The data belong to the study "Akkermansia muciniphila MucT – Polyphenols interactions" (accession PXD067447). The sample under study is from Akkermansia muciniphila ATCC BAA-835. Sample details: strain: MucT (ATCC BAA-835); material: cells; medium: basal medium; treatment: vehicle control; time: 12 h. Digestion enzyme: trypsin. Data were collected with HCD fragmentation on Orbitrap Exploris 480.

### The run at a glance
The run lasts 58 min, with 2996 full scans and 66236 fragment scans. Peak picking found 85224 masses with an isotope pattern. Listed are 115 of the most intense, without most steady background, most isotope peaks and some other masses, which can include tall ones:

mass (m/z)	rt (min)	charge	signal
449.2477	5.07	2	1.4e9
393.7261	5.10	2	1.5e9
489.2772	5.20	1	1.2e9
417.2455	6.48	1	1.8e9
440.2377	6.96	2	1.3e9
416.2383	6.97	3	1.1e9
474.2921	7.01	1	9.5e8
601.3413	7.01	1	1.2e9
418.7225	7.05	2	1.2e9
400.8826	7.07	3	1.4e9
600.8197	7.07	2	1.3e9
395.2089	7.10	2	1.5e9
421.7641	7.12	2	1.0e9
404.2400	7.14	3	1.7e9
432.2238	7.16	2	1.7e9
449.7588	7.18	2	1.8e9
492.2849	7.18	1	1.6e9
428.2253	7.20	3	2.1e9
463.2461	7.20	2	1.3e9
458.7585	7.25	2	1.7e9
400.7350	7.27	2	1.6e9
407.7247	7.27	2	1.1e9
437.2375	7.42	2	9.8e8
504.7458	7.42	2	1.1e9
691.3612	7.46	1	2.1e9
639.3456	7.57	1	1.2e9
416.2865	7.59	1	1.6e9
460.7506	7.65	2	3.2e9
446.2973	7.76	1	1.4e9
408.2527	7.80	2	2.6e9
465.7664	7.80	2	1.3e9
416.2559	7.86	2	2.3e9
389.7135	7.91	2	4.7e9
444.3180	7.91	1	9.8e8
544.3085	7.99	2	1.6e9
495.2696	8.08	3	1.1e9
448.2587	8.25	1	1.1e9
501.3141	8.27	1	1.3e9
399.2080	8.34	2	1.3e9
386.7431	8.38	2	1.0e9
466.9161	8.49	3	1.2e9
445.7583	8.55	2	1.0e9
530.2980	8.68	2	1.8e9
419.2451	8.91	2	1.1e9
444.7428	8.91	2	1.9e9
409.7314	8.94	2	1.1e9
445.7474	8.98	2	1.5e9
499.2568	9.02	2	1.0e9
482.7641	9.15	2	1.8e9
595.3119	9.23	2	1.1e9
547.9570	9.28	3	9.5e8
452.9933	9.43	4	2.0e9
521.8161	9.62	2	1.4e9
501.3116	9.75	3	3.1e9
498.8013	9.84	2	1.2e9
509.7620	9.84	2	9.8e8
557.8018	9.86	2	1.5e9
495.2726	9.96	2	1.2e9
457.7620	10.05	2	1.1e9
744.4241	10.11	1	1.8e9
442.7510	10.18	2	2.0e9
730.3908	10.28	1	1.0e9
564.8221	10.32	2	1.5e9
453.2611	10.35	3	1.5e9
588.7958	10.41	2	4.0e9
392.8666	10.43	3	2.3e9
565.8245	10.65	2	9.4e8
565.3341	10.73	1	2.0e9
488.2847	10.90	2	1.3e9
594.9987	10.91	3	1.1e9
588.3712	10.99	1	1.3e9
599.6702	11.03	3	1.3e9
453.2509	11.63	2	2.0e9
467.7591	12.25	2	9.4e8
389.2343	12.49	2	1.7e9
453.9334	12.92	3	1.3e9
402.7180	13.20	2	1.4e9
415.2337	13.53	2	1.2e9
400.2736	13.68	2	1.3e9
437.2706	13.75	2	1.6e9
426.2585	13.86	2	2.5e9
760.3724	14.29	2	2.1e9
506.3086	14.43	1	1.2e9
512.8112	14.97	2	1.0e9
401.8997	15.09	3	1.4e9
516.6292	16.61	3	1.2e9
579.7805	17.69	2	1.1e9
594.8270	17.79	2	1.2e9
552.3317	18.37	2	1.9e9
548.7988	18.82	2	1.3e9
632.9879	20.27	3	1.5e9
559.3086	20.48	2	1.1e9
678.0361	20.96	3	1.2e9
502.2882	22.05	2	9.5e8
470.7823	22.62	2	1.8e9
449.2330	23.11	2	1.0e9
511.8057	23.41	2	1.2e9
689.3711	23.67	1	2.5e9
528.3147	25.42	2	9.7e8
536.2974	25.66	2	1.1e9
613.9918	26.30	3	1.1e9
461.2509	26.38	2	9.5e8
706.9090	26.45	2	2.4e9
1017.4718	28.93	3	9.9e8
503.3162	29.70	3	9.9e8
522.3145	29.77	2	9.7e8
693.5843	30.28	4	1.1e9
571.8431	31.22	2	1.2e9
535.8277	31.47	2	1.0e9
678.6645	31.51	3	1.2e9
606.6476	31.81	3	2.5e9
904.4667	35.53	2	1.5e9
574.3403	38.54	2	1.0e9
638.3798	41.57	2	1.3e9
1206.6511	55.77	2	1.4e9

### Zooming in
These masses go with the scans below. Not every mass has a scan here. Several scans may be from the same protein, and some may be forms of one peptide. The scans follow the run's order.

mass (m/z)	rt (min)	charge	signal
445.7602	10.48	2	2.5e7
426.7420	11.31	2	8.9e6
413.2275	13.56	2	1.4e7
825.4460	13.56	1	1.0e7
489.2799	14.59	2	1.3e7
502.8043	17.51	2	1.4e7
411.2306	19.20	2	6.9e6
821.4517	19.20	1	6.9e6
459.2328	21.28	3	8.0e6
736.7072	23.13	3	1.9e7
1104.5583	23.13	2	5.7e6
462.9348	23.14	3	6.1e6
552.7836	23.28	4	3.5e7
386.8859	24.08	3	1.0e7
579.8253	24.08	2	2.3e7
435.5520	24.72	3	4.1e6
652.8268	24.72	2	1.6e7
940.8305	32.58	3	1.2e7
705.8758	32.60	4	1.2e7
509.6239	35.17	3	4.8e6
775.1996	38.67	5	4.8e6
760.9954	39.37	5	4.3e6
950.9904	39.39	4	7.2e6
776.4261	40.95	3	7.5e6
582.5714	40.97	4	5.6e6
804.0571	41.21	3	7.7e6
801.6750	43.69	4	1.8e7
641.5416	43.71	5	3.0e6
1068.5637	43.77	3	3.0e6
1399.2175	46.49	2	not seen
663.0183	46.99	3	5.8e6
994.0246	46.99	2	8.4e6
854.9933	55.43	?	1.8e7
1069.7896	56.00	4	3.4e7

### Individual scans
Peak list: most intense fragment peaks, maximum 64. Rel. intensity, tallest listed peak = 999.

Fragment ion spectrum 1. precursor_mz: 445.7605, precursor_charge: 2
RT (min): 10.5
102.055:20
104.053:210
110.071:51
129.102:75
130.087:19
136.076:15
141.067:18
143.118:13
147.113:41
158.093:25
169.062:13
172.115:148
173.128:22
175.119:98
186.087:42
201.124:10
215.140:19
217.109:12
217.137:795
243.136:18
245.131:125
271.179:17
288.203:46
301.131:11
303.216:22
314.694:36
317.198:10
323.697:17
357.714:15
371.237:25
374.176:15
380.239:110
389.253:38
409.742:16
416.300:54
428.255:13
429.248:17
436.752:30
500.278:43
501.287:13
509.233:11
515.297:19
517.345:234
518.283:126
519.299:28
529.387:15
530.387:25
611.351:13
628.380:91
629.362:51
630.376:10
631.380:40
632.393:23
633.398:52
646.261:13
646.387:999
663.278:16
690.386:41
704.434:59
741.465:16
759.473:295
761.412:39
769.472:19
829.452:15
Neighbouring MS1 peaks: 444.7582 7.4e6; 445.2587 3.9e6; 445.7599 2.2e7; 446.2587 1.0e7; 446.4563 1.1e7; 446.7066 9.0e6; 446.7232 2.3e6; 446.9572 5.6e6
Sequences that fit:
#1 MIETLRK (prob. 0.99)
From: Multifunctional fusion protein (murB, B2UPW2)
Peaks accounted for:
- immonium E, 102.06
- immonium M, 104.05
- y1-H2O, 129.10
- y1-NH3, 130.09
- y1, 147.11
- internal-TL, 215.14
- a2, 217.14
- internal-IE, 243.14
- b2, 245.13
- y2, 303.22
- y5-H2O^2+, 314.69
- y5^2+, 323.70
- y6-H2O^2+, 371.24
- b3, 374.18
- y6^2+, 380.24
- y3, 416.30
- parent-H2O^2+, 436.75
- y4, 517.35
- y5-H2O, 628.38
- y5-NH3, 629.36
- y5, 646.39
- y6-H2O, 741.47
- y6, 759.47

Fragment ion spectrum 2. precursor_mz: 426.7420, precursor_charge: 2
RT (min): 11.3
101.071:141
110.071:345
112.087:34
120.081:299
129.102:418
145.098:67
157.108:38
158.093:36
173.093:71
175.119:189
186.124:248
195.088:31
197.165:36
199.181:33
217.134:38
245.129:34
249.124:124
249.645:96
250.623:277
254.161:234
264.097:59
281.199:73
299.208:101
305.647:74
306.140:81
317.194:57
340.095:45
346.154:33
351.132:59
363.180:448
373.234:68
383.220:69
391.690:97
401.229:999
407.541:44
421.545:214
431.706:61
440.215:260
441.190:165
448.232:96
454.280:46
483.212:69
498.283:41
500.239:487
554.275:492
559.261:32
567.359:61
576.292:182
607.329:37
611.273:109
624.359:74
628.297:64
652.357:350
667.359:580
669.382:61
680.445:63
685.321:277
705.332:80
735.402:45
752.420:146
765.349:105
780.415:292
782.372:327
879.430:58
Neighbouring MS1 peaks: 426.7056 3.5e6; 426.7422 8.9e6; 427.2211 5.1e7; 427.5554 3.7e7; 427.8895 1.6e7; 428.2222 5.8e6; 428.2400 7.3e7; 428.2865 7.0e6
Sequences that fit:
#1 GKIIYCR (prob. 0.98)
From: Multifunctional fusion protein (murB, B2UPW2)
Peaks accounted for:
- immonium R-NH3, 112.09
- y1-H2O, 157.11
- y1-NH3, 158.09
- y1, 175.12
- b2, 186.12
- b3-H2O, 281.20
- b3, 299.21
- y3, 441.19
- y4, 554.28
- y5, 667.36
Probable co-eluting peptide: RPFPPGQHGMR, charge 3, m/z 427.22; its peaks: b2 254.16, y3 363.18, b3 401.23, b4 498.28, y4 500.24, y5 628.30, b6 652.36, y6 685.32, b7 780.42, y7 782.37, y8 879.43

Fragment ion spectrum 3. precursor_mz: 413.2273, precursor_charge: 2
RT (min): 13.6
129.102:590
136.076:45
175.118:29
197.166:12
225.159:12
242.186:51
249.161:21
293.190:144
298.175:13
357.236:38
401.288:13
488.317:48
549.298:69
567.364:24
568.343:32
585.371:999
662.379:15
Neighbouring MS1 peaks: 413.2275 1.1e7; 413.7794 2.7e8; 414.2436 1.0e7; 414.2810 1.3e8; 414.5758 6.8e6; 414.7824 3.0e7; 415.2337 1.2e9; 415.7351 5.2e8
Sequences that fit:
#1 YLSSSIR (prob. 0.90)
From: Multifunctional fusion protein (murB, B2UPW2)
Peaks accounted for:
- immonium Y, 136.08
- y1, 175.12
- a2, 249.16
- y5, 549.30
- y6, 662.38

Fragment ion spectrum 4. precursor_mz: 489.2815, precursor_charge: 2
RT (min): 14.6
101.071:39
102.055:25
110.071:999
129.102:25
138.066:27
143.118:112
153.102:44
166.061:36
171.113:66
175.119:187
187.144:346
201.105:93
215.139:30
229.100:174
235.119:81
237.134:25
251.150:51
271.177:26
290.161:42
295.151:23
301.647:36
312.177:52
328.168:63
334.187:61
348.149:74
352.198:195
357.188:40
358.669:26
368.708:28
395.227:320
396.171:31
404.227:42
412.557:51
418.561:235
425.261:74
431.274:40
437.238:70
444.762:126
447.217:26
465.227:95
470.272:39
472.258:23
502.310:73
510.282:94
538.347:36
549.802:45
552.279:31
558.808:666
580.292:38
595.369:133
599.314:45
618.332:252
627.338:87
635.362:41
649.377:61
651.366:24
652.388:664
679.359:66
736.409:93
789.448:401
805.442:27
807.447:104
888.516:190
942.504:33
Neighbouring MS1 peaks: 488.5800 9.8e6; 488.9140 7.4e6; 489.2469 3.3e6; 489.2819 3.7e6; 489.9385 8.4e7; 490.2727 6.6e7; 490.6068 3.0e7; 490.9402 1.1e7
Sequences that fit:
#1 GLASFAGAKR (prob. 0.99)
From: Multifunctional fusion protein (murB, B2UPW2)
Peaks accounted for:
- a2, 143.12
- b2-H2O, 153.10
- b2, 171.11
- y1, 175.12
- y7^2+, 368.71
- y8^2+, 404.23
- y4, 431.27
- y5, 502.31
- y6, 649.38
- y7, 736.41
- y8, 807.45
Probable co-eluting peptide: TLHPMVHGGLLHR, charge 3, m/z 489.94; its peaks: b2 215.14, y2 312.18, b3 352.20, y3 425.26, y4 538.35, b5 580.29, y5 595.37, y6 652.39, b6 679.36, y7 789.45, y8 888.52

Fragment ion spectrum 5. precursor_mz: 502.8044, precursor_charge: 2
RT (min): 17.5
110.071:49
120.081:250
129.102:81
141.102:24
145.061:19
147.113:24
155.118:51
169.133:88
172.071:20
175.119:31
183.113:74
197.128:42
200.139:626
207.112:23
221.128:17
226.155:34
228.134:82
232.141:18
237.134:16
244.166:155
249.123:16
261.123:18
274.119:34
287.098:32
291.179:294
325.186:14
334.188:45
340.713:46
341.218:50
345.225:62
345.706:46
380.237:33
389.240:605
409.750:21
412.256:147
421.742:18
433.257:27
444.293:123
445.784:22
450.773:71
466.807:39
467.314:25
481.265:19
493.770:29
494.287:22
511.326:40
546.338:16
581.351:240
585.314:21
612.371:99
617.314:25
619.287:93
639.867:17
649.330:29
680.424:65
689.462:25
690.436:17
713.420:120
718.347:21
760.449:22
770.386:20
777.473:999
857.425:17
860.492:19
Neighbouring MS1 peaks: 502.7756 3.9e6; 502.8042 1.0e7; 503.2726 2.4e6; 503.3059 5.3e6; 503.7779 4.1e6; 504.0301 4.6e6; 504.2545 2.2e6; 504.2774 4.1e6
Sequences that fit:
#1 NIPVHVIGR (prob. 0.99)
From: Multifunctional fusion protein (murB, B2UPW2)
Peaks accounted for:
- immonium H, 110.07
- internal-PV-CO, 169.13
- y1, 175.12
- internal-PV, 197.13
- a2, 200.14
- b2, 228.13
- y2, 232.14
- internal-VH, 237.13
- y5^2+, 291.18
- b3, 325.19
- internal-PVH, 334.19
- y6^2+, 340.71
- y3, 345.23
- y7^2+, 389.24
- internal-PVHV, 433.26
- y4, 444.29
- y8^2+, 445.78
- parent-NH3^2+, 494.29
- internal-PVHVI, 546.34
- y5, 581.35
- y6, 680.42
- y7-NH3, 760.45
- y7, 777.47

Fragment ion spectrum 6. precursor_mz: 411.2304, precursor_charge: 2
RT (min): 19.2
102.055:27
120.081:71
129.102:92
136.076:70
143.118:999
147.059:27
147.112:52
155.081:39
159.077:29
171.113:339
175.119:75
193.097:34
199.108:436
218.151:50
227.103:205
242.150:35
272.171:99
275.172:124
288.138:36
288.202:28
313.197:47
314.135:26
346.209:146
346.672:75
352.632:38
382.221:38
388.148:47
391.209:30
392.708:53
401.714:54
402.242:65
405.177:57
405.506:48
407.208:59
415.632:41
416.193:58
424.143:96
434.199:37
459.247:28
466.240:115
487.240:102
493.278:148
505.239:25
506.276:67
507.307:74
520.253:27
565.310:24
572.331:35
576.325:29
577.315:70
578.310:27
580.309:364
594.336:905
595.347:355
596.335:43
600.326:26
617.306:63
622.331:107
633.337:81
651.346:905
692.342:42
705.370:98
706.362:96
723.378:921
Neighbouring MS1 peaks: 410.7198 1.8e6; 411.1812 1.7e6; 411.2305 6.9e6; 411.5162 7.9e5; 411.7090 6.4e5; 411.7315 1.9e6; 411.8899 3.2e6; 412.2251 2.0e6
Compared with scan 4, this peptide measures about 156.10 Da lighter. Shared peaks include scan 4's b2. Shifted by that mass: that scan's y4 to 275.17 (y3 here), y5 to 346.21 (y4 here), y6 to 493.28 (y5 here), y7 to 580.31 (y6 here), y8 to 651.35 (y7 here).
Sequences that fit:
#1 GLASFAGAK (prob. 0.99)
From: Multifunctional fusion protein (murB, B2UPW2)
Peaks accounted for:
- immonium F, 120.08
- y1-H2O, 129.10
- a2, 143.12
- y1, 147.11
- b2, 171.11
- y2, 218.15
- b3, 242.15
- y3, 275.17
- y4, 346.21
- y5, 493.28
- y6, 580.31
- y7-H2O, 633.34
- y7, 651.35

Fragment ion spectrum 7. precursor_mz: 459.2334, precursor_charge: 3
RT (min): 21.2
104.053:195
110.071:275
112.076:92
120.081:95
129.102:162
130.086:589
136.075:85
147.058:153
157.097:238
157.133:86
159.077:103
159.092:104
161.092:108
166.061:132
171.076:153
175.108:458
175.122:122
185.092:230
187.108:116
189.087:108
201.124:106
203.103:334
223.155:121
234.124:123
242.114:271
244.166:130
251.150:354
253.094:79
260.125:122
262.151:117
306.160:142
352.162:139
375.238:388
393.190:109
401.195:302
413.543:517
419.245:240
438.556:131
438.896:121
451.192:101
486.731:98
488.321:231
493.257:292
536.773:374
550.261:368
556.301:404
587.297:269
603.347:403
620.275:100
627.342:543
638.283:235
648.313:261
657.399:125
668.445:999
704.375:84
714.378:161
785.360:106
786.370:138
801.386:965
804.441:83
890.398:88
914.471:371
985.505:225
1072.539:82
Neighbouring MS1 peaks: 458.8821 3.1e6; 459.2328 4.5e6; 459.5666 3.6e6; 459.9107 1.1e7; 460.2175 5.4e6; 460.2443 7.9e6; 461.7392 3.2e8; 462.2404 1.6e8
Sequences that fit:
#1 TTTSALC(pam)AHLMR (prob. 0.90)
From: Multifunctional fusion protein (murB, B2UPW2)
Peaks accounted for:
- immonium M, 104.05
- immonium H, 110.07
- internal-SA, 159.08
- internal-TS-CO, 161.09
- internal-TS-H2O, 171.08
- a2, 175.11
- b2-H2O, 185.09
- internal-TS, 189.09
- b2, 203.10
- internal-HL-CO, 223.16
- internal-TSA-H2O, 242.11
- internal-HL, 251.15
- internal-TSA, 260.13
- y2, 306.16
- y6^2+, 401.20
- y3, 419.25
- y8^2+, 493.26
- y9^2+, 536.77
- y4, 556.30
- y10^2+, 587.30
- y5, 627.34
- y6, 801.39
- y7, 914.47
- y8, 985.51
- y9, 1072.54

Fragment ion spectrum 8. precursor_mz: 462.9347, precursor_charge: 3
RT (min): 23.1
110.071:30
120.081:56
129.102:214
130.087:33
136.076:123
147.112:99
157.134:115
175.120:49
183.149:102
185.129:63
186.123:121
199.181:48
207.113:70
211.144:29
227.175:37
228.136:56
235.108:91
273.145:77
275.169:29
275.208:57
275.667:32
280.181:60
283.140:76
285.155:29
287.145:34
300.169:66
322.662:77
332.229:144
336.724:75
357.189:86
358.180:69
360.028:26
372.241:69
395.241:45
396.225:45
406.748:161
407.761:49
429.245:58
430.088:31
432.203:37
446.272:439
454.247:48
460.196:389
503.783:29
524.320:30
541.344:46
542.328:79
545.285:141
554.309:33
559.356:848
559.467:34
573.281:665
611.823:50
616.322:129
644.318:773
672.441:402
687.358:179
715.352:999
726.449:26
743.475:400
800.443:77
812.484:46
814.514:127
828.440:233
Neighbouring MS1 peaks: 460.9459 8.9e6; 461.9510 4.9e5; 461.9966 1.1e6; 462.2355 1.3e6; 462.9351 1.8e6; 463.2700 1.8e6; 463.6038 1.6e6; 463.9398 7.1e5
Sequences that fit:
#1 RAECLAAILNGKK (prob. 0.99)
From: Multifunctional fusion protein (murB, B2UPW2)
Peaks accounted for:
- y1-H2O, 129.10
- y1-NH3, 130.09
- y1, 147.11
- internal-LA-CO, 157.13
- internal-LA, 185.13
- internal-GK, 186.12
- internal-IL-CO, 199.18
- internal-IL, 227.18
- internal-LN, 228.14
- y2, 275.21
- y5^2+, 280.18
- internal-LNG, 285.16
- b5^2+, 287.15
- internal-NGK, 300.17
- b6^2+, 322.66
- y3, 332.23
- y6^2+, 336.72
- b3, 357.19
- b7^2+, 358.18
- y7^2+, 372.24
- y8^2+, 407.76
- y4-NH3, 429.25
- a4, 432.20
- y4, 446.27
- b4, 460.20
- y5-NH3, 542.33
- a5, 545.29
- y5, 559.36
- b5, 573.28
- a6, 616.32
- b6, 644.32
- y6, 672.44
- a7, 687.36
- b7, 715.35
- y7-NH3, 726.45
- y7, 743.48
- a8, 800.44
- y8, 814.51
- b8, 828.44

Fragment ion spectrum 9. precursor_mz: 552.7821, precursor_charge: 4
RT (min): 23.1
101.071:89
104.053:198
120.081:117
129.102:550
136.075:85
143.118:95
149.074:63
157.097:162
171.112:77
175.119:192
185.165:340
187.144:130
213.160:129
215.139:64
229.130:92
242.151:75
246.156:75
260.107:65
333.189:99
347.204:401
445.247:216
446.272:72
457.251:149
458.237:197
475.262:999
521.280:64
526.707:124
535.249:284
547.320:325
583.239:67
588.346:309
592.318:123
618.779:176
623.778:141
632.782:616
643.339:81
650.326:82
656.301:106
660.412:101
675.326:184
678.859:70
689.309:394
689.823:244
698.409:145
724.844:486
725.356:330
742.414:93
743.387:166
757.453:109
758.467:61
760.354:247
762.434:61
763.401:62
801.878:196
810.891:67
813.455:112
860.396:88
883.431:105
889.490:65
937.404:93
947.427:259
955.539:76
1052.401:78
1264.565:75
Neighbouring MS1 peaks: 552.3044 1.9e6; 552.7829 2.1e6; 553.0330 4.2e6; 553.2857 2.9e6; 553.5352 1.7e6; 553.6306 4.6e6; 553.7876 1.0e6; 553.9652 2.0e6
Sequences that fit:
#1 IVDDYGHHPTEIAATLQTAR (prob. 0.99)
From: Multifunctional fusion protein (murB, B2UPW2)
Peaks accounted for:
- immonium Q, 101.07
- immonium Y, 136.08
- y1, 175.12
- a2, 185.17
- internal-TL-CO, 187.14
- b2, 213.16
- internal-TL, 215.14
- y2-NH3, 229.13
- internal-LQ, 242.15
- y2, 246.16
- y3, 347.20
- y4-H2O, 457.25
- y4-NH3, 458.24
- y4, 475.26
- y5, 588.35
- b11-H2O^2+, 623.78
- b11^2+, 632.78
- b13^2+, 724.84
- y7-H2O, 742.41
- b14^2+, 760.35
- b15-H2O^2+, 801.88
- b15^2+, 810.89
- y8-H2O, 813.46
- b11, 1264.57

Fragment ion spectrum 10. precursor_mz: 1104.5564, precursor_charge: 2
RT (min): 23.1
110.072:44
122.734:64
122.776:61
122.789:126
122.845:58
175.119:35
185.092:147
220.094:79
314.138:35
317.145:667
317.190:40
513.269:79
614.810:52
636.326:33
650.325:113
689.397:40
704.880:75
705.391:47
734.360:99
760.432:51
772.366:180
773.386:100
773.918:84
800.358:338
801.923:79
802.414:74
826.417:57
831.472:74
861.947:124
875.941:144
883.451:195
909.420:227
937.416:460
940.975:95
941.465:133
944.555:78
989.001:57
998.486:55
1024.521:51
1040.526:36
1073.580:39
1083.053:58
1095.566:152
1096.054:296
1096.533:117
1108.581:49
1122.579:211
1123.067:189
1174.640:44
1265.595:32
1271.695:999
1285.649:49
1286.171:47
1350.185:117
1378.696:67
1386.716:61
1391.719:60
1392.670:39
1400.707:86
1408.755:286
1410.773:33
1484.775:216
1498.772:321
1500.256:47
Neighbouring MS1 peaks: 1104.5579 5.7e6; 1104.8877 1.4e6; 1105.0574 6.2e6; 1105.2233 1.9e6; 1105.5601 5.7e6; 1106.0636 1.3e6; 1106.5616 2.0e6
Sequences that fit:
#1 IVDDYGHHPTEIAATLQTAR (prob. 0.99)
From: Multifunctional fusion protein (murB, B2UPW2)
Peaks accounted for:
- immonium H, 110.07
- y1, 175.12
- y6, 689.40
- y13^2+, 704.88
- y7, 760.43
- a7, 772.37
- b7, 800.36
- y15^2+, 801.92
- y8, 831.47
- y16^2+, 883.45
- a8, 909.42
- b8, 937.42
- y17^2+, 940.98
- y9, 944.56
- y18^2+, 998.49
- y10, 1073.58
- parent-H2O^2+, 1095.57
- parent-NH3^2+, 1096.05
- y11, 1174.64
- y12, 1271.70
- y13-NH3, 1391.72
- y13, 1408.76

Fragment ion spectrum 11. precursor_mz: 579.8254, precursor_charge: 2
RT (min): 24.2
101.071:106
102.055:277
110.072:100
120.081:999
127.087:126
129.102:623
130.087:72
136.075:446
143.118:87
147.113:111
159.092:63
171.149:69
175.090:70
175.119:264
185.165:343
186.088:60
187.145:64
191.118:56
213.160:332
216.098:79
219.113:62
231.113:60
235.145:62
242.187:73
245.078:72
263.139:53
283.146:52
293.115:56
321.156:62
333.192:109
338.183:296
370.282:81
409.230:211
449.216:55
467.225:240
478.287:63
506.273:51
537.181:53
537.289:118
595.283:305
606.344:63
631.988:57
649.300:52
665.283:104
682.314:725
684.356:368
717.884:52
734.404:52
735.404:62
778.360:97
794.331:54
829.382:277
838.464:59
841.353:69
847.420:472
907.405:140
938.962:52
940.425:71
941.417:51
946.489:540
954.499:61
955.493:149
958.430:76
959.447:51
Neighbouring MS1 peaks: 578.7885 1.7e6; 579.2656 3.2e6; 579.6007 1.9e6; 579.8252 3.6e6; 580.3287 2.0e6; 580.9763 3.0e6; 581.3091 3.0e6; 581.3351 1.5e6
Sequences that fit:
#1 LVVYFQPHR (prob. 0.99)
From: Multifunctional fusion protein (murB, B2UPW2)
Peaks accounted for:
- immonium Q, 101.07
- immonium H, 110.07
- immonium F, 120.08
- immonium Y, 136.08
- y1, 175.12
- a2, 185.17
- b2, 213.16
- internal-VY-CO, 235.15
- internal-VY, 263.14
- y3, 409.23
- y4, 537.29
- y5, 684.36
- y6, 847.42
- y7, 946.49
Probable co-eluting peptide: LKDEYEEFSQEYR, charge 3, m/z 579.26; its peaks: b2 242.19, y2 338.18, y3 467.23, y4 595.28, y5 682.31, b6 778.36, y6 829.38, b7 907.41, y7 958.43

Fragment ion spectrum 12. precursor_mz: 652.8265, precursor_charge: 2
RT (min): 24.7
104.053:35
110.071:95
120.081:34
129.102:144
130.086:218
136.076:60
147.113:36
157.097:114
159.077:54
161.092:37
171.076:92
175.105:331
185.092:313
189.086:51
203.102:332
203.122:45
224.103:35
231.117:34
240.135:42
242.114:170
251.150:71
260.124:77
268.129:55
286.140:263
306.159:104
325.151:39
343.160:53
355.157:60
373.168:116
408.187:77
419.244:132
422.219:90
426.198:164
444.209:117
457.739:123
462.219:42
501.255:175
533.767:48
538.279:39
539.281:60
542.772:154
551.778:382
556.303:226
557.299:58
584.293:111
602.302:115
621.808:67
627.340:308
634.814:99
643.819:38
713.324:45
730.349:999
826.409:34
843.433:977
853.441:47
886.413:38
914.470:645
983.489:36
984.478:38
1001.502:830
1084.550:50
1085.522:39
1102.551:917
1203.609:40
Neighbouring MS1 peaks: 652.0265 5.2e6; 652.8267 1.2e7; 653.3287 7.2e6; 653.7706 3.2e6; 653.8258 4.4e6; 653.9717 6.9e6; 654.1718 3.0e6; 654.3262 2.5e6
Against scan 7, the neutral mass is about 71.04 Da lighter. Recurring here: scan 7's b2, y2, y3, y4 and y5. Shifted by that mass, divided by the ion's charge: that scan's y6 to 730.35, y7 to 843.43, y8 to 914.47, y8^2+ to 457.74, y9 to 1001.50.
Sequences that fit:
#1 TTTSALCAHLMR (prob. 0.99)
From: Multifunctional fusion protein (murB, B2UPW2)
Peaks accounted for:
- immonium M, 104.05
- immonium H, 110.07
- internal-SA, 159.08
- internal-TS-CO, 161.09
- internal-TS-H2O, 171.08
- a2, 175.11
- b2-H2O, 185.09
- internal-TS, 189.09
- b2, 203.10
- internal-TSA-H2O, 242.11
- internal-HL, 251.15
- internal-TSA, 260.12
- b3-H2O, 286.14
- y2, 306.16
- b4-H2O, 373.17
- y3, 419.24
- y7^2+, 422.22
- b5-H2O, 444.21
- y8^2+, 457.74
- b5, 462.22
- y9^2+, 501.26
- y4-NH3, 539.28
- y10-H2O^2+, 542.77
- y10^2+, 551.78
- y4, 556.30
- y11^2+, 602.30
- y5, 627.34
- parent-H2O^2+, 643.82
- y6-NH3, 713.32
- y6, 730.35
- y7-NH3, 826.41
- y7, 843.43
- b9, 886.41
- y8, 914.47
- y9-H2O, 983.49
- y9-NH3, 984.48
- y9, 1001.50
- y10-NH3, 1085.52
- y10, 1102.55

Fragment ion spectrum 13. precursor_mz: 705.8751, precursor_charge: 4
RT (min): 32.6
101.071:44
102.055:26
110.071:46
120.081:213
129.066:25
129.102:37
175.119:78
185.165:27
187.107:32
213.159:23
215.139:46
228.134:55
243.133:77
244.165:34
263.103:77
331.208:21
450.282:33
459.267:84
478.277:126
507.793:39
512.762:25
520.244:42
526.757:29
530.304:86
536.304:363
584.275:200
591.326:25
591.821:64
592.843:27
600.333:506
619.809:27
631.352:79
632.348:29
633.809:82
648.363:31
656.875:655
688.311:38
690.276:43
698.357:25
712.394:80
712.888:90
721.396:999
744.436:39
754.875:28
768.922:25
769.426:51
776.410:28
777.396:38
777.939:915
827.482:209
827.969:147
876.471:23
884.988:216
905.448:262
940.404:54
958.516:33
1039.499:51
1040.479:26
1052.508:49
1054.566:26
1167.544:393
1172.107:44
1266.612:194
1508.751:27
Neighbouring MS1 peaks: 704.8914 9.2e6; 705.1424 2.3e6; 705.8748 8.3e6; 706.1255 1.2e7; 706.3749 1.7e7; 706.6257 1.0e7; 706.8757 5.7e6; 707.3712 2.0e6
Sequences that fit:
#1 GAVIHPSGGEFDVLEIQGNRLTAGAGVR (prob. 0.99)
From: Multifunctional fusion protein (murB, B2UPW2)
Peaks accounted for:
- a2, 101.07
- immonium E, 102.06
- immonium H, 110.07
- immonium F, 120.08
- b2, 129.07
- y1, 175.12
- internal-VI-CO, 185.17
- internal-VI, 213.16
- internal-LT, 215.14
- b3, 228.13
- internal-LE, 243.13
- internal-FD, 263.10
- y3, 331.21
- a5, 450.28
- y5, 459.27
- b5, 478.28
- y10^2+, 507.79
- b11^2+, 526.76
- y6, 530.30
- y11^2+, 536.30
- b12^2+, 584.28
- y12-H2O^2+, 591.33
- y12-NH3^2+, 591.82
- y12^2+, 600.33
- y7, 631.35
- b13^2+, 633.81
- y13-NH3^2+, 648.36
- y13^2+, 656.88
- y14-H2O^2+, 712.39
- y14-NH3^2+, 712.89
- y14^2+, 721.40
- y8, 744.44
- b15^2+, 754.88
- y15-NH3^2+, 769.43
- b9, 776.41
- y15^2+, 777.94
- y17-NH3^2+, 876.47
- y17^2+, 884.99
- b10, 905.45
- y18^2+, 958.52
- b11, 1052.51
- y11-NH3, 1054.57
- b12, 1167.54
- y23^2+, 1172.11
- b13, 1266.61

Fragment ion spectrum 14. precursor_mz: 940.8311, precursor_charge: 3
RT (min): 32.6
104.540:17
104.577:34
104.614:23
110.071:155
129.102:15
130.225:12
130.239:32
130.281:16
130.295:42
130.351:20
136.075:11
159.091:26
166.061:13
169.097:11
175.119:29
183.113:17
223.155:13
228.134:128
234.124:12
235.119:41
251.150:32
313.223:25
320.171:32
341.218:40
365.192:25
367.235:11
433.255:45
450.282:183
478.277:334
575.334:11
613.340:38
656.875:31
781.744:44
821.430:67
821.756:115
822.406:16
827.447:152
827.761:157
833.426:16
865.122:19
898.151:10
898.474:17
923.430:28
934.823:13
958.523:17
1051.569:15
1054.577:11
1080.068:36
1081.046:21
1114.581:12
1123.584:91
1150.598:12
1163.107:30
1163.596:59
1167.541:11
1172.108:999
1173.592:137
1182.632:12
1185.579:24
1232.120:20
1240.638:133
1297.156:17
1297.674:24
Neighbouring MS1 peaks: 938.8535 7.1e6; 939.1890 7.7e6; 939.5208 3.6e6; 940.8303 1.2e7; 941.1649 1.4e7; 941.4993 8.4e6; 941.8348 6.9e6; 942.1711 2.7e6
The same neutral mass as scan 13, in a different charge state and at about the same time. The peaks in common include that scan's b3, b5, b12, y1, y13^2+, y18^2+ and y23^2+.
Sequences that fit:
#1 GAVIHPSGGEFDVLEIQGNRLTAGAGVR (prob. 0.90)
From: Multifunctional fusion protein (murB, B2UPW2)
Peaks accounted for:
- immonium H, 110.07
- y1, 175.12
- internal-IH-CO, 223.16
- b3, 228.13
- internal-HP, 235.12
- internal-IH, 251.15
- a4, 313.22
- b4, 341.22
- a5, 450.28
- b5, 478.28
- b6, 575.33
- y7-H2O, 613.34
- y13^2+, 656.88
- y25^3+, 865.12
- y26^3+, 898.15
- parent-H2O^3+, 934.82
- y18^2+, 958.52
- y11-NH3, 1054.58
- y21^2+, 1080.07
- y22-H2O^2+, 1114.58
- y22^2+, 1123.58
- y23-H2O^2+, 1163.11
- y23-NH3^2+, 1163.60
- b12, 1167.54
- y23^2+, 1172.11
- y12-NH3, 1182.63
- y24-NH3^2+, 1232.12
- y24^2+, 1240.64

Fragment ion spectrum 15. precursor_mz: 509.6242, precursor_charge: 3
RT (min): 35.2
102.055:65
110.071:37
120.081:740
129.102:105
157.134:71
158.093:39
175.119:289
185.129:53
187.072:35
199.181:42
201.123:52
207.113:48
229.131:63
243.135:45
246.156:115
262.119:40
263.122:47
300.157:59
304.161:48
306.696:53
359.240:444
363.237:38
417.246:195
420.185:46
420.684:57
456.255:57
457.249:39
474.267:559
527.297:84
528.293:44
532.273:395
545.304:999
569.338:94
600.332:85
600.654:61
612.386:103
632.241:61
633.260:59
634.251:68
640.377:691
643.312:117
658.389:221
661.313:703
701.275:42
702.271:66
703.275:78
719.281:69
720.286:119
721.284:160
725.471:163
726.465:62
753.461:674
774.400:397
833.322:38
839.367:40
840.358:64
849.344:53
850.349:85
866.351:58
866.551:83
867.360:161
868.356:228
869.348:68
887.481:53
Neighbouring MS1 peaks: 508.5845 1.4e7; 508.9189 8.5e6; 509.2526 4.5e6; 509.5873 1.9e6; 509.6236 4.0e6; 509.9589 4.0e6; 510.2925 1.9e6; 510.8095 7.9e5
Sequences that fit:
#1 IARDLALLEDLER (prob. 0.99)
From: Multifunctional fusion protein (murB, B2UPW2)
Peaks accounted for:
- immonium E, 102.06
- a2, 157.13
- y1-NH3, 158.09
- y1, 175.12
- b2, 185.13
- internal-LE, 243.14
- internal-DLA, 300.16
- y2, 304.16
- y3, 417.25
- b4, 456.26
- y9-H2O^2+, 527.30
- y4, 532.27
- b5, 569.34
- a6, 612.39
- b6, 640.38
- y5, 661.31
- a7, 725.47
- b7, 753.46
- y6, 774.40
- b8, 866.55
- y7, 887.48

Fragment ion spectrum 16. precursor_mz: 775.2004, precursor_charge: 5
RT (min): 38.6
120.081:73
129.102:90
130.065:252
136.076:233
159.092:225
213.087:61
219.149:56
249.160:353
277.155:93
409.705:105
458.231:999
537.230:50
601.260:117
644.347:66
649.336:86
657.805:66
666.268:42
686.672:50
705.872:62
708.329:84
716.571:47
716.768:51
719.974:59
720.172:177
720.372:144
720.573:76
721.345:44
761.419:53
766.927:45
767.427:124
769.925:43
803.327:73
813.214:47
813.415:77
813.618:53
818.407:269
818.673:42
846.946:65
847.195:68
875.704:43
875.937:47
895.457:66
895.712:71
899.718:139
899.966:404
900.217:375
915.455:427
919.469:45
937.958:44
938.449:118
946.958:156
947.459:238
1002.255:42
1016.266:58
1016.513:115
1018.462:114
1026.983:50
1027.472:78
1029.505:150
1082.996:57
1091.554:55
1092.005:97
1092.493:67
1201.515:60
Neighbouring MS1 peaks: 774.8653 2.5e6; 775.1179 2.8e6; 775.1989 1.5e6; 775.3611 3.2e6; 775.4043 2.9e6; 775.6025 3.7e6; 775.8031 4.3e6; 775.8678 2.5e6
Sequences that fit:
#1 YLPDLGIAHHTIGNALKPGDLFLTLGAGNVHEC(pam)GMR (prob. 0.35)
From: Multifunctional fusion protein (murB, B2UPW2), if the peptide is right
Peaks accounted for:
- immonium F, 120.08
- immonium Y, 136.08
- a2, 249.16
- b2, 277.16
- y4, 537.23
- y11^2+, 601.26
- y12^2+, 657.81
- y5, 666.27
- y19^3+, 686.67
- y13^2+, 708.33
- y34^5+, 719.97
- y34^5+ M+1, 720.17
- y34^5+ M+2, 720.37
- y34^5+ M+3, 720.57
- y6, 803.33
- y19^2+, 1029.51
- y11, 1201.52

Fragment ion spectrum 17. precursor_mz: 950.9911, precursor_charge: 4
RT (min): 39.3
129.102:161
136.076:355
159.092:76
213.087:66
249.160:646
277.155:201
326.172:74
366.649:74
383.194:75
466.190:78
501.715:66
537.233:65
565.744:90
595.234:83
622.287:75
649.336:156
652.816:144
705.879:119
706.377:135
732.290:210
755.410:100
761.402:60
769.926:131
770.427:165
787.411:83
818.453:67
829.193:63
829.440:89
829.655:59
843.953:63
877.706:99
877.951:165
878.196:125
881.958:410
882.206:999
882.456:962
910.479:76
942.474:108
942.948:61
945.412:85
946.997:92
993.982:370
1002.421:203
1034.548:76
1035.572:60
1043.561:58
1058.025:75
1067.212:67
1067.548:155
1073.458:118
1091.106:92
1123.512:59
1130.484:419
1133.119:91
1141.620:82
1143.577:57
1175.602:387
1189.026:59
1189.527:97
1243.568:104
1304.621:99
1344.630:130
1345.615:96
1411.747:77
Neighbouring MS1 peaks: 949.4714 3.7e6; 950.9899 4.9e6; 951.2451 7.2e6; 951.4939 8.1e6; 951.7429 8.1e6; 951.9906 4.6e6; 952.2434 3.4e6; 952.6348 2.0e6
Sequences that fit:
#1 YLPDLGIAHHTIGNALKPGDLFLTLGAGNVHECGMR (prob. 0.90)
From: Multifunctional fusion protein (murB, B2UPW2)
Peaks accounted for:
- immonium Y, 136.08
- internal-PD, 213.09
- a2, 249.16
- b2, 277.16
- internal-LPD, 326.17
- y6^2+, 366.65
- internal-PDLG, 383.19
- y4, 466.19
- y9^2+, 501.72
- y10^2+, 537.23
- y11^2+, 565.74
- y5, 595.23
- y12^2+, 622.29
- y6, 732.29
- b15^2+, 787.41
- b16^2+, 843.95
- y34^4+, 881.96
- y34^4+ M+1, 882.21
- y34^4+ M+2, 882.46
- y8, 945.41
- y19^2+, 993.98
- y9, 1002.42
- y20^2+, 1058.03
- y31^3+, 1067.21
- y31^3+ M+1, 1067.55
- y10, 1073.46
- y11, 1130.48
- y34^3+, 1175.60
- y12, 1243.57

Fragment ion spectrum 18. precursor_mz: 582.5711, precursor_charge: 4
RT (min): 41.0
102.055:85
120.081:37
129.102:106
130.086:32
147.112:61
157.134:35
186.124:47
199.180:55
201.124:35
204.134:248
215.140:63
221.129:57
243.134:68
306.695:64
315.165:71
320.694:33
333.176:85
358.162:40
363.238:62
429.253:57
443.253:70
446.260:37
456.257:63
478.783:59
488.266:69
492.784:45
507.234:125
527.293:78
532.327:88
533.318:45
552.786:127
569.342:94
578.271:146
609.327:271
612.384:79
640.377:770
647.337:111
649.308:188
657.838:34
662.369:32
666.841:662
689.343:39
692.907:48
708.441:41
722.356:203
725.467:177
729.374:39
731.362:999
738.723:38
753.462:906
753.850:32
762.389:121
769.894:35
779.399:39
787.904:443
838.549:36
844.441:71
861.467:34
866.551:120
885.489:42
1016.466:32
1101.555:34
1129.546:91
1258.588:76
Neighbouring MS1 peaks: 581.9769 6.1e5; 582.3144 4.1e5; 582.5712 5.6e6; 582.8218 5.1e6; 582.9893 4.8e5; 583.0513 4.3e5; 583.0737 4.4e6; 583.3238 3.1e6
Against scan 15, the neutral mass is about 800.40 Da heavier. Shared peaks include scan 15's b4, b5, b6, b7 and b8.
Sequences that fit:
#1 IARDLALLEDLERTAGGSLEGK (prob. 0.99)
From: Multifunctional fusion protein (murB, B2UPW2)
Peaks accounted for:
- immonium E, 102.06
- y1-H2O, 129.10
- y1-NH3, 130.09
- y1, 147.11
- a2, 157.13
- y2-H2O, 186.12
- internal-SL, 201.12
- y2, 204.13
- internal-LE-CO, 215.14
- internal-LE, 243.13
- y3-H2O, 315.17
- b6^2+, 320.69
- y3, 333.18
- internal-LED, 358.16
- y4, 446.26
- b4, 456.26
- y10^2+, 488.27
- y11^2+, 552.79
- b5, 569.34
- y12^2+, 609.33
- a6, 612.38
- b6, 640.38
- y7, 647.34
- y13-H2O^2+, 657.84
- y13^2+, 666.84
- y14-H2O^2+, 722.36
- a7, 725.47
- y14^2+, 731.36
- y21^3+, 738.72
- b7, 753.46
- y15^2+, 787.90
- a8, 838.55
- y16^2+, 844.44
- b8, 866.55

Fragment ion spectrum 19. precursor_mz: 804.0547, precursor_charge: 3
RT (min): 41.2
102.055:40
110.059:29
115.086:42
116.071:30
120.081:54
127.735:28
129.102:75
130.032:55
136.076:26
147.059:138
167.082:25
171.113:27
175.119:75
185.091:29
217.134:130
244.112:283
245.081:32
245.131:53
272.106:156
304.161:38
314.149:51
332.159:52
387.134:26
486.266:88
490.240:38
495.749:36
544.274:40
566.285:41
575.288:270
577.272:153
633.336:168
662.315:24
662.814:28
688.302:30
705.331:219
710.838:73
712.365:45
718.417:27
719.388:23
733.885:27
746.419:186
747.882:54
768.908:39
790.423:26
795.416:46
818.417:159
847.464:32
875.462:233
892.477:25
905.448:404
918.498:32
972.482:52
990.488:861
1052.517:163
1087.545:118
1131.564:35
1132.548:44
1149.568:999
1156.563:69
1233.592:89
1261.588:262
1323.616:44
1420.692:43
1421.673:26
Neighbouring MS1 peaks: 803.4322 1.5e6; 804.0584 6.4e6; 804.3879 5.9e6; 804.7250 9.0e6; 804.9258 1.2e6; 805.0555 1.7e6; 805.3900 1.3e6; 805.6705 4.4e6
Sequences that fit: no confident match

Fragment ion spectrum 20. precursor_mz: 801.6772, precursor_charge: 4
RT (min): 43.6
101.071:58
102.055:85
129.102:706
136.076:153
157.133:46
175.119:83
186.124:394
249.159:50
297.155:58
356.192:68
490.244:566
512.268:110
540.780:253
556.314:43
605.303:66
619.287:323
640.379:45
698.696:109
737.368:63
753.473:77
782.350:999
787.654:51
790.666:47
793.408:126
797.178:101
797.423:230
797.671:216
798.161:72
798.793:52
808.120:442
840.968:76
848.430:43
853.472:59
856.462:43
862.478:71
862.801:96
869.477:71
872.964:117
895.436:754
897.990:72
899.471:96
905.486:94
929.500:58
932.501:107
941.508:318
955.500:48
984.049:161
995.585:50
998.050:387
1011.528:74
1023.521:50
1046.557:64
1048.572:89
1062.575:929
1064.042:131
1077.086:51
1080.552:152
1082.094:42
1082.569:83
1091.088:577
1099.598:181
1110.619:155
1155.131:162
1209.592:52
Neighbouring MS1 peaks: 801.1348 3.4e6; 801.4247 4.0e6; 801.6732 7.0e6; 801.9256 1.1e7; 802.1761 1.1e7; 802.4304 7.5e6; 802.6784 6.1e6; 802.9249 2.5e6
Compared with scan 18, the neutral mass is about 876.42 Da heavier. The peaks in common include that scan's b6 and b7. Moved by the same mass: scan 18's y1 to 1023.52 (y8 here), y2 to 1080.55 (y9 here), y3 to 1209.59 (y10 here).
Sequences that fit:
#1 IARDLALLEDLERTAGGSLEGKLYEPMSR (prob. 0.99)
From: Multifunctional fusion protein (murB, B2UPW2)
Peaks accounted for:
- immonium E, 102.06
- immonium Y, 136.08
- a2, 157.13
- y1, 175.12
- internal-GK, 186.12
- y4, 490.24
- y8^2+, 512.27
- y9^2+, 540.78
- y10^2+, 605.30
- y5, 619.29
- b6, 640.38
- y19^3+, 698.70
- b7, 753.47
- y6, 782.35
- parent-H2O^4+, 797.18
- parent-NH3^4+, 797.42
- parent-NH3^4+ M+1, 797.67
- b23^3+, 808.12
- b15^2+, 840.97
- y16^2+, 848.43
- b24^3+, 862.48
- b16^2+, 869.48
- y7, 895.44
- b17^2+, 897.99
- b25^3+, 905.49
- b18-H2O^2+, 932.50
- b18^2+, 941.51
- b9, 995.59
- b19^2+, 998.05
- y8, 1023.52
- b20^2+, 1062.58
- y9, 1080.55
- b21-NH3^2+, 1082.57
- b21^2+, 1091.09
- b10, 1110.62
- b22^2+, 1155.13
- y10, 1209.59

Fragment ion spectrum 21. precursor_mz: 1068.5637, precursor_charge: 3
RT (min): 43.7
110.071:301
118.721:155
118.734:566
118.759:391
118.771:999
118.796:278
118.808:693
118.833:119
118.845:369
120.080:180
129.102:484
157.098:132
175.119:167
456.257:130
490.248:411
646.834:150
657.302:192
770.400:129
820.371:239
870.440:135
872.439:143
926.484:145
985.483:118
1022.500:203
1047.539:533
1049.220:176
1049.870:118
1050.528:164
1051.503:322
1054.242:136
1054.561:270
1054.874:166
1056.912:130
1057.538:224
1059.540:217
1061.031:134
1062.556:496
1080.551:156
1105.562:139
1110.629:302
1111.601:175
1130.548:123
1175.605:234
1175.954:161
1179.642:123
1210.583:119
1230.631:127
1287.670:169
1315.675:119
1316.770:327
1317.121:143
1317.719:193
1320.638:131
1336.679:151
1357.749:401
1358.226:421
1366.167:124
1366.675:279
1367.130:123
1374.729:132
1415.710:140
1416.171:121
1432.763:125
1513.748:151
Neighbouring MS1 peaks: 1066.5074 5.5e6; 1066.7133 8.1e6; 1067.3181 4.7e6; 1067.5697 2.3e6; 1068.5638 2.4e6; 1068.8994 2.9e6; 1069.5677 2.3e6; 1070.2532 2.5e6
The same neutral mass as scan 20, at another charge and at about the same time. The peaks in common include scan 20's b10, b20^2+, y1, y4 and y9.
Sequences that fit:
#1 IARDLALLEDLERTAGGSLEGKLYEPMSR (prob. 0.60)
From: Multifunctional fusion protein (murB, B2UPW2), if the peptide is right
Peaks accounted for:
- y1, 175.12
- b4, 456.26
- y4, 490.25
- y17^2+, 926.48
- y19^2+, 1047.54
- b20^2+, 1062.56
- y9, 1080.55
- b10, 1110.63
- b25^2+, 1357.75
- y25^2+, 1374.73

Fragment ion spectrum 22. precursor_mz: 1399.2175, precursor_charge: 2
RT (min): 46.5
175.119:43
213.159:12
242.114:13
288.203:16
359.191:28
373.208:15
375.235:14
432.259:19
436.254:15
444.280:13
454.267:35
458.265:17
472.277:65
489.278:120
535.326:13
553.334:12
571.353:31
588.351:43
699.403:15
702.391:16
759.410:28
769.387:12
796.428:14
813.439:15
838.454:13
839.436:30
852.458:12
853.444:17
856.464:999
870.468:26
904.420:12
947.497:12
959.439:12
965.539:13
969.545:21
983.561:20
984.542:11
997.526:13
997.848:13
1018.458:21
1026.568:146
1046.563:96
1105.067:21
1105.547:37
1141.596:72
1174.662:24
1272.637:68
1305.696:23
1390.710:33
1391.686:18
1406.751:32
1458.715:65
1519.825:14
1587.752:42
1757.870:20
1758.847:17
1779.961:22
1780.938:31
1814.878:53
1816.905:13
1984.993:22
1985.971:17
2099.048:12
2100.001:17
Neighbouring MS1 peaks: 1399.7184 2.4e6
Sequences that fit:
#1 LVSTAVQNGLGGLEWMDGIPGNVGGSLR (prob. 0.99)
From: Multifunctional fusion protein (murB, B2UPW2)
Peaks accounted for:
- y1, 175.12
- b2, 213.16
- y2, 288.20
- internal-VSTA, 359.19
- y3, 375.24
- y4, 432.26
- a5, 444.28
- b5-H2O, 454.27
- b5, 472.28
- y5, 489.28
- b6-H2O, 553.33
- y6, 588.35
- b7, 699.40
- y7, 702.39
- y8, 759.41
- b8-NH3, 796.43
- b8, 813.44
- y9-H2O, 838.45
- y9-NH3, 839.44
- b9-H2O, 852.46
- b9-NH3, 853.44
- y9, 856.46
- b9, 870.47
- b10-H2O, 965.54
- y10, 969.55
- b10, 983.56
- y11, 1026.57
- y22-NH3^2+, 1105.55
- y12, 1141.60
- y13, 1272.64
- parent-NH3^2+, 1390.71
- y14, 1458.72
- y15, 1587.75
- y17, 1757.87
- y18, 1814.88
- y20, 1984.99
- y21, 2099.05

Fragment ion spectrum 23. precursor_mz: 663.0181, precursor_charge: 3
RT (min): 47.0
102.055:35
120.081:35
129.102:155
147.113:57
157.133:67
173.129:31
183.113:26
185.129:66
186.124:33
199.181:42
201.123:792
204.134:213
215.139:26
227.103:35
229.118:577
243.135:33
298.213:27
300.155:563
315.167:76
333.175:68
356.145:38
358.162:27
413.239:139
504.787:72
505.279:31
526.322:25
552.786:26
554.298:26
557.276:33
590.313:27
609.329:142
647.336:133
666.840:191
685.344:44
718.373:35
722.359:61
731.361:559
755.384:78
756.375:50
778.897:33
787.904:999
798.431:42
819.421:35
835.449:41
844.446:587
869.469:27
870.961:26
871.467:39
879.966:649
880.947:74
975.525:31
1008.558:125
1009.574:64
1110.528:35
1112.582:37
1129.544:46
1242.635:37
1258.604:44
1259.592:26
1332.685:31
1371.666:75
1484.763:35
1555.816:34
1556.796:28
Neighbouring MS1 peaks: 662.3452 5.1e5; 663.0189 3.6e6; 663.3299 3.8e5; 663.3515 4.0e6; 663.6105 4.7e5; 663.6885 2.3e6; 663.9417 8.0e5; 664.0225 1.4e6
Relative to scan 18, the neutral mass is about 340.22 Da lighter. Recurring here: scan 18's y3, y7, y11^2+, y12^2+, y13^2+, y14^2+, y15^2+ and y16^2+. Moved by the same mass: scan 18's b5 to 229.12 (b2 here), b6 to 300.16 (b3 here), b7 to 413.24 (b4 here), b8 to 526.32 (b5 here).
Sequences that fit:
#1 DLALLEDLERTAGGSLEGK (prob. 0.99)
From: Multifunctional fusion protein (murB, B2UPW2)
Peaks accounted for:
- immonium E, 102.06
- y1-H2O, 129.10
- y1, 147.11
- internal-LA-CO, 157.13
- internal-LA, 185.13
- y2-H2O, 186.12
- a2, 201.12
- y2, 204.13
- internal-LE-CO, 215.14
- b2, 229.12
- internal-LE, 243.14
- internal-LAL, 298.21
- b3, 300.16
- y3-H2O, 315.17
- y3, 333.18
- internal-LED, 358.16
- b4, 413.24
- b5, 526.32
- y11^2+, 552.79
- y6, 590.31
- y12^2+, 609.33
- y7, 647.34
- y13^2+, 666.84
- y8, 718.37
- y14-H2O^2+, 722.36
- y14^2+, 731.36
- y15-H2O^2+, 778.90
- y15^2+, 787.90
- y9, 819.42
- y16-H2O^2+, 835.45
- y16^2+, 844.45
- y17-H2O^2+, 870.96
- y17-H2O^2+ M+1, 871.47
- y17^2+, 879.97
- y10, 975.53
- y13, 1332.69
- y15-H2O, 1556.80
Probable co-eluting peptide: TNNRAPTPEEIEACLPIIMHEIR, charge 4, m/z 662.59; its peaks: b5 557.28, y5 685.34, b7 755.38, y6 798.43

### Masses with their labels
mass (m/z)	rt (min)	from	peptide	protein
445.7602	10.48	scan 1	MIETLRK	murB
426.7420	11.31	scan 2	GKIIYCR	murB
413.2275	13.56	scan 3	YLSSSIR	murB
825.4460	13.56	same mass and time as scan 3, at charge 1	YLSSSIR	murB
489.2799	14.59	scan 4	GLASFAGAKR	murB
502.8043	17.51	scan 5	NIPVHVIGR	murB
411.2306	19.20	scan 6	GLASFAGAK	murB
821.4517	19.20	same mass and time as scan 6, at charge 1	GLASFAGAK	murB
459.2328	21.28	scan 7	TTTSALC(pam)AHLMR	murB
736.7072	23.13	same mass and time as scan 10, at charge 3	IVDDYGHHPTEIAATLQTAR	murB
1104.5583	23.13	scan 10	IVDDYGHHPTEIAATLQTAR	murB
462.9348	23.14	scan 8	RAECLAAILNGKK	murB
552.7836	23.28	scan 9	IVDDYGHHPTEIAATLQTAR	murB
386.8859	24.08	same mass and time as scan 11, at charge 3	LVVYFQPHR	murB
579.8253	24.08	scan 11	LVVYFQPHR	murB
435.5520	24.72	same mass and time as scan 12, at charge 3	TTTSALCAHLMR	murB
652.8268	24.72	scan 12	TTTSALCAHLMR	murB
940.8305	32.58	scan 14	GAVIHPSGGEFDVLEIQGNRLTAGAGVR	murB
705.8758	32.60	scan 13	GAVIHPSGGEFDVLEIQGNRLTAGAGVR	murB
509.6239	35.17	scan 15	IARDLALLEDLER	murB
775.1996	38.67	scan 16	YLPDLGIAHHTIGNALKPGDLFLTLGAGNVHEC(pam)GMR (only a guess)	murB, if the peptide is right
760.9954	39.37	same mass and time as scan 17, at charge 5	YLPDLGIAHHTIGNALKPGDLFLTLGAGNVHECGMR	murB
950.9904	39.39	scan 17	YLPDLGIAHHTIGNALKPGDLFLTLGAGNVHECGMR	murB
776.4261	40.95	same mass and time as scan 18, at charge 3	IARDLALLEDLERTAGGSLEGK	murB
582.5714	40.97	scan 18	IARDLALLEDLERTAGGSLEGK	murB
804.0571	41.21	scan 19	no label	-
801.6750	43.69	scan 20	IARDLALLEDLERTAGGSLEGKLYEPMSR	murB
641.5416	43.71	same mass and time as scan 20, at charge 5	IARDLALLEDLERTAGGSLEGKLYEPMSR	murB
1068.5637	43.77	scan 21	IARDLALLEDLERTAGGSLEGKLYEPMSR (uncertain)	murB, if the peptide is right
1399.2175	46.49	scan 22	LVSTAVQNGLGGLEWMDGIPGNVGGSLR	murB
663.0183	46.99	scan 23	DLALLEDLERTAGGSLEGK	murB
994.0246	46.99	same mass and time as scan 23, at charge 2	DLALLEDLERTAGGSLEGK	murB
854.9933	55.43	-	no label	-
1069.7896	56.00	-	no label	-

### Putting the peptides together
- Scans 1, 2, 3, 4, 5, 6, 7, 8, 9, 10, 11, 12, 13, 14, 15, 17, 18, 20, 22 and 23: 17 peptides of Multifunctional fusion protein (murB, B2UPW2). These scans cover residues 1-7, 104-116, 127-138, 219-225, 309-318, 324-350, 357-365, 421-485, 518-526, 539-566 and 570-597 of its 765 residues. Scans 16 and 21 may belong here too.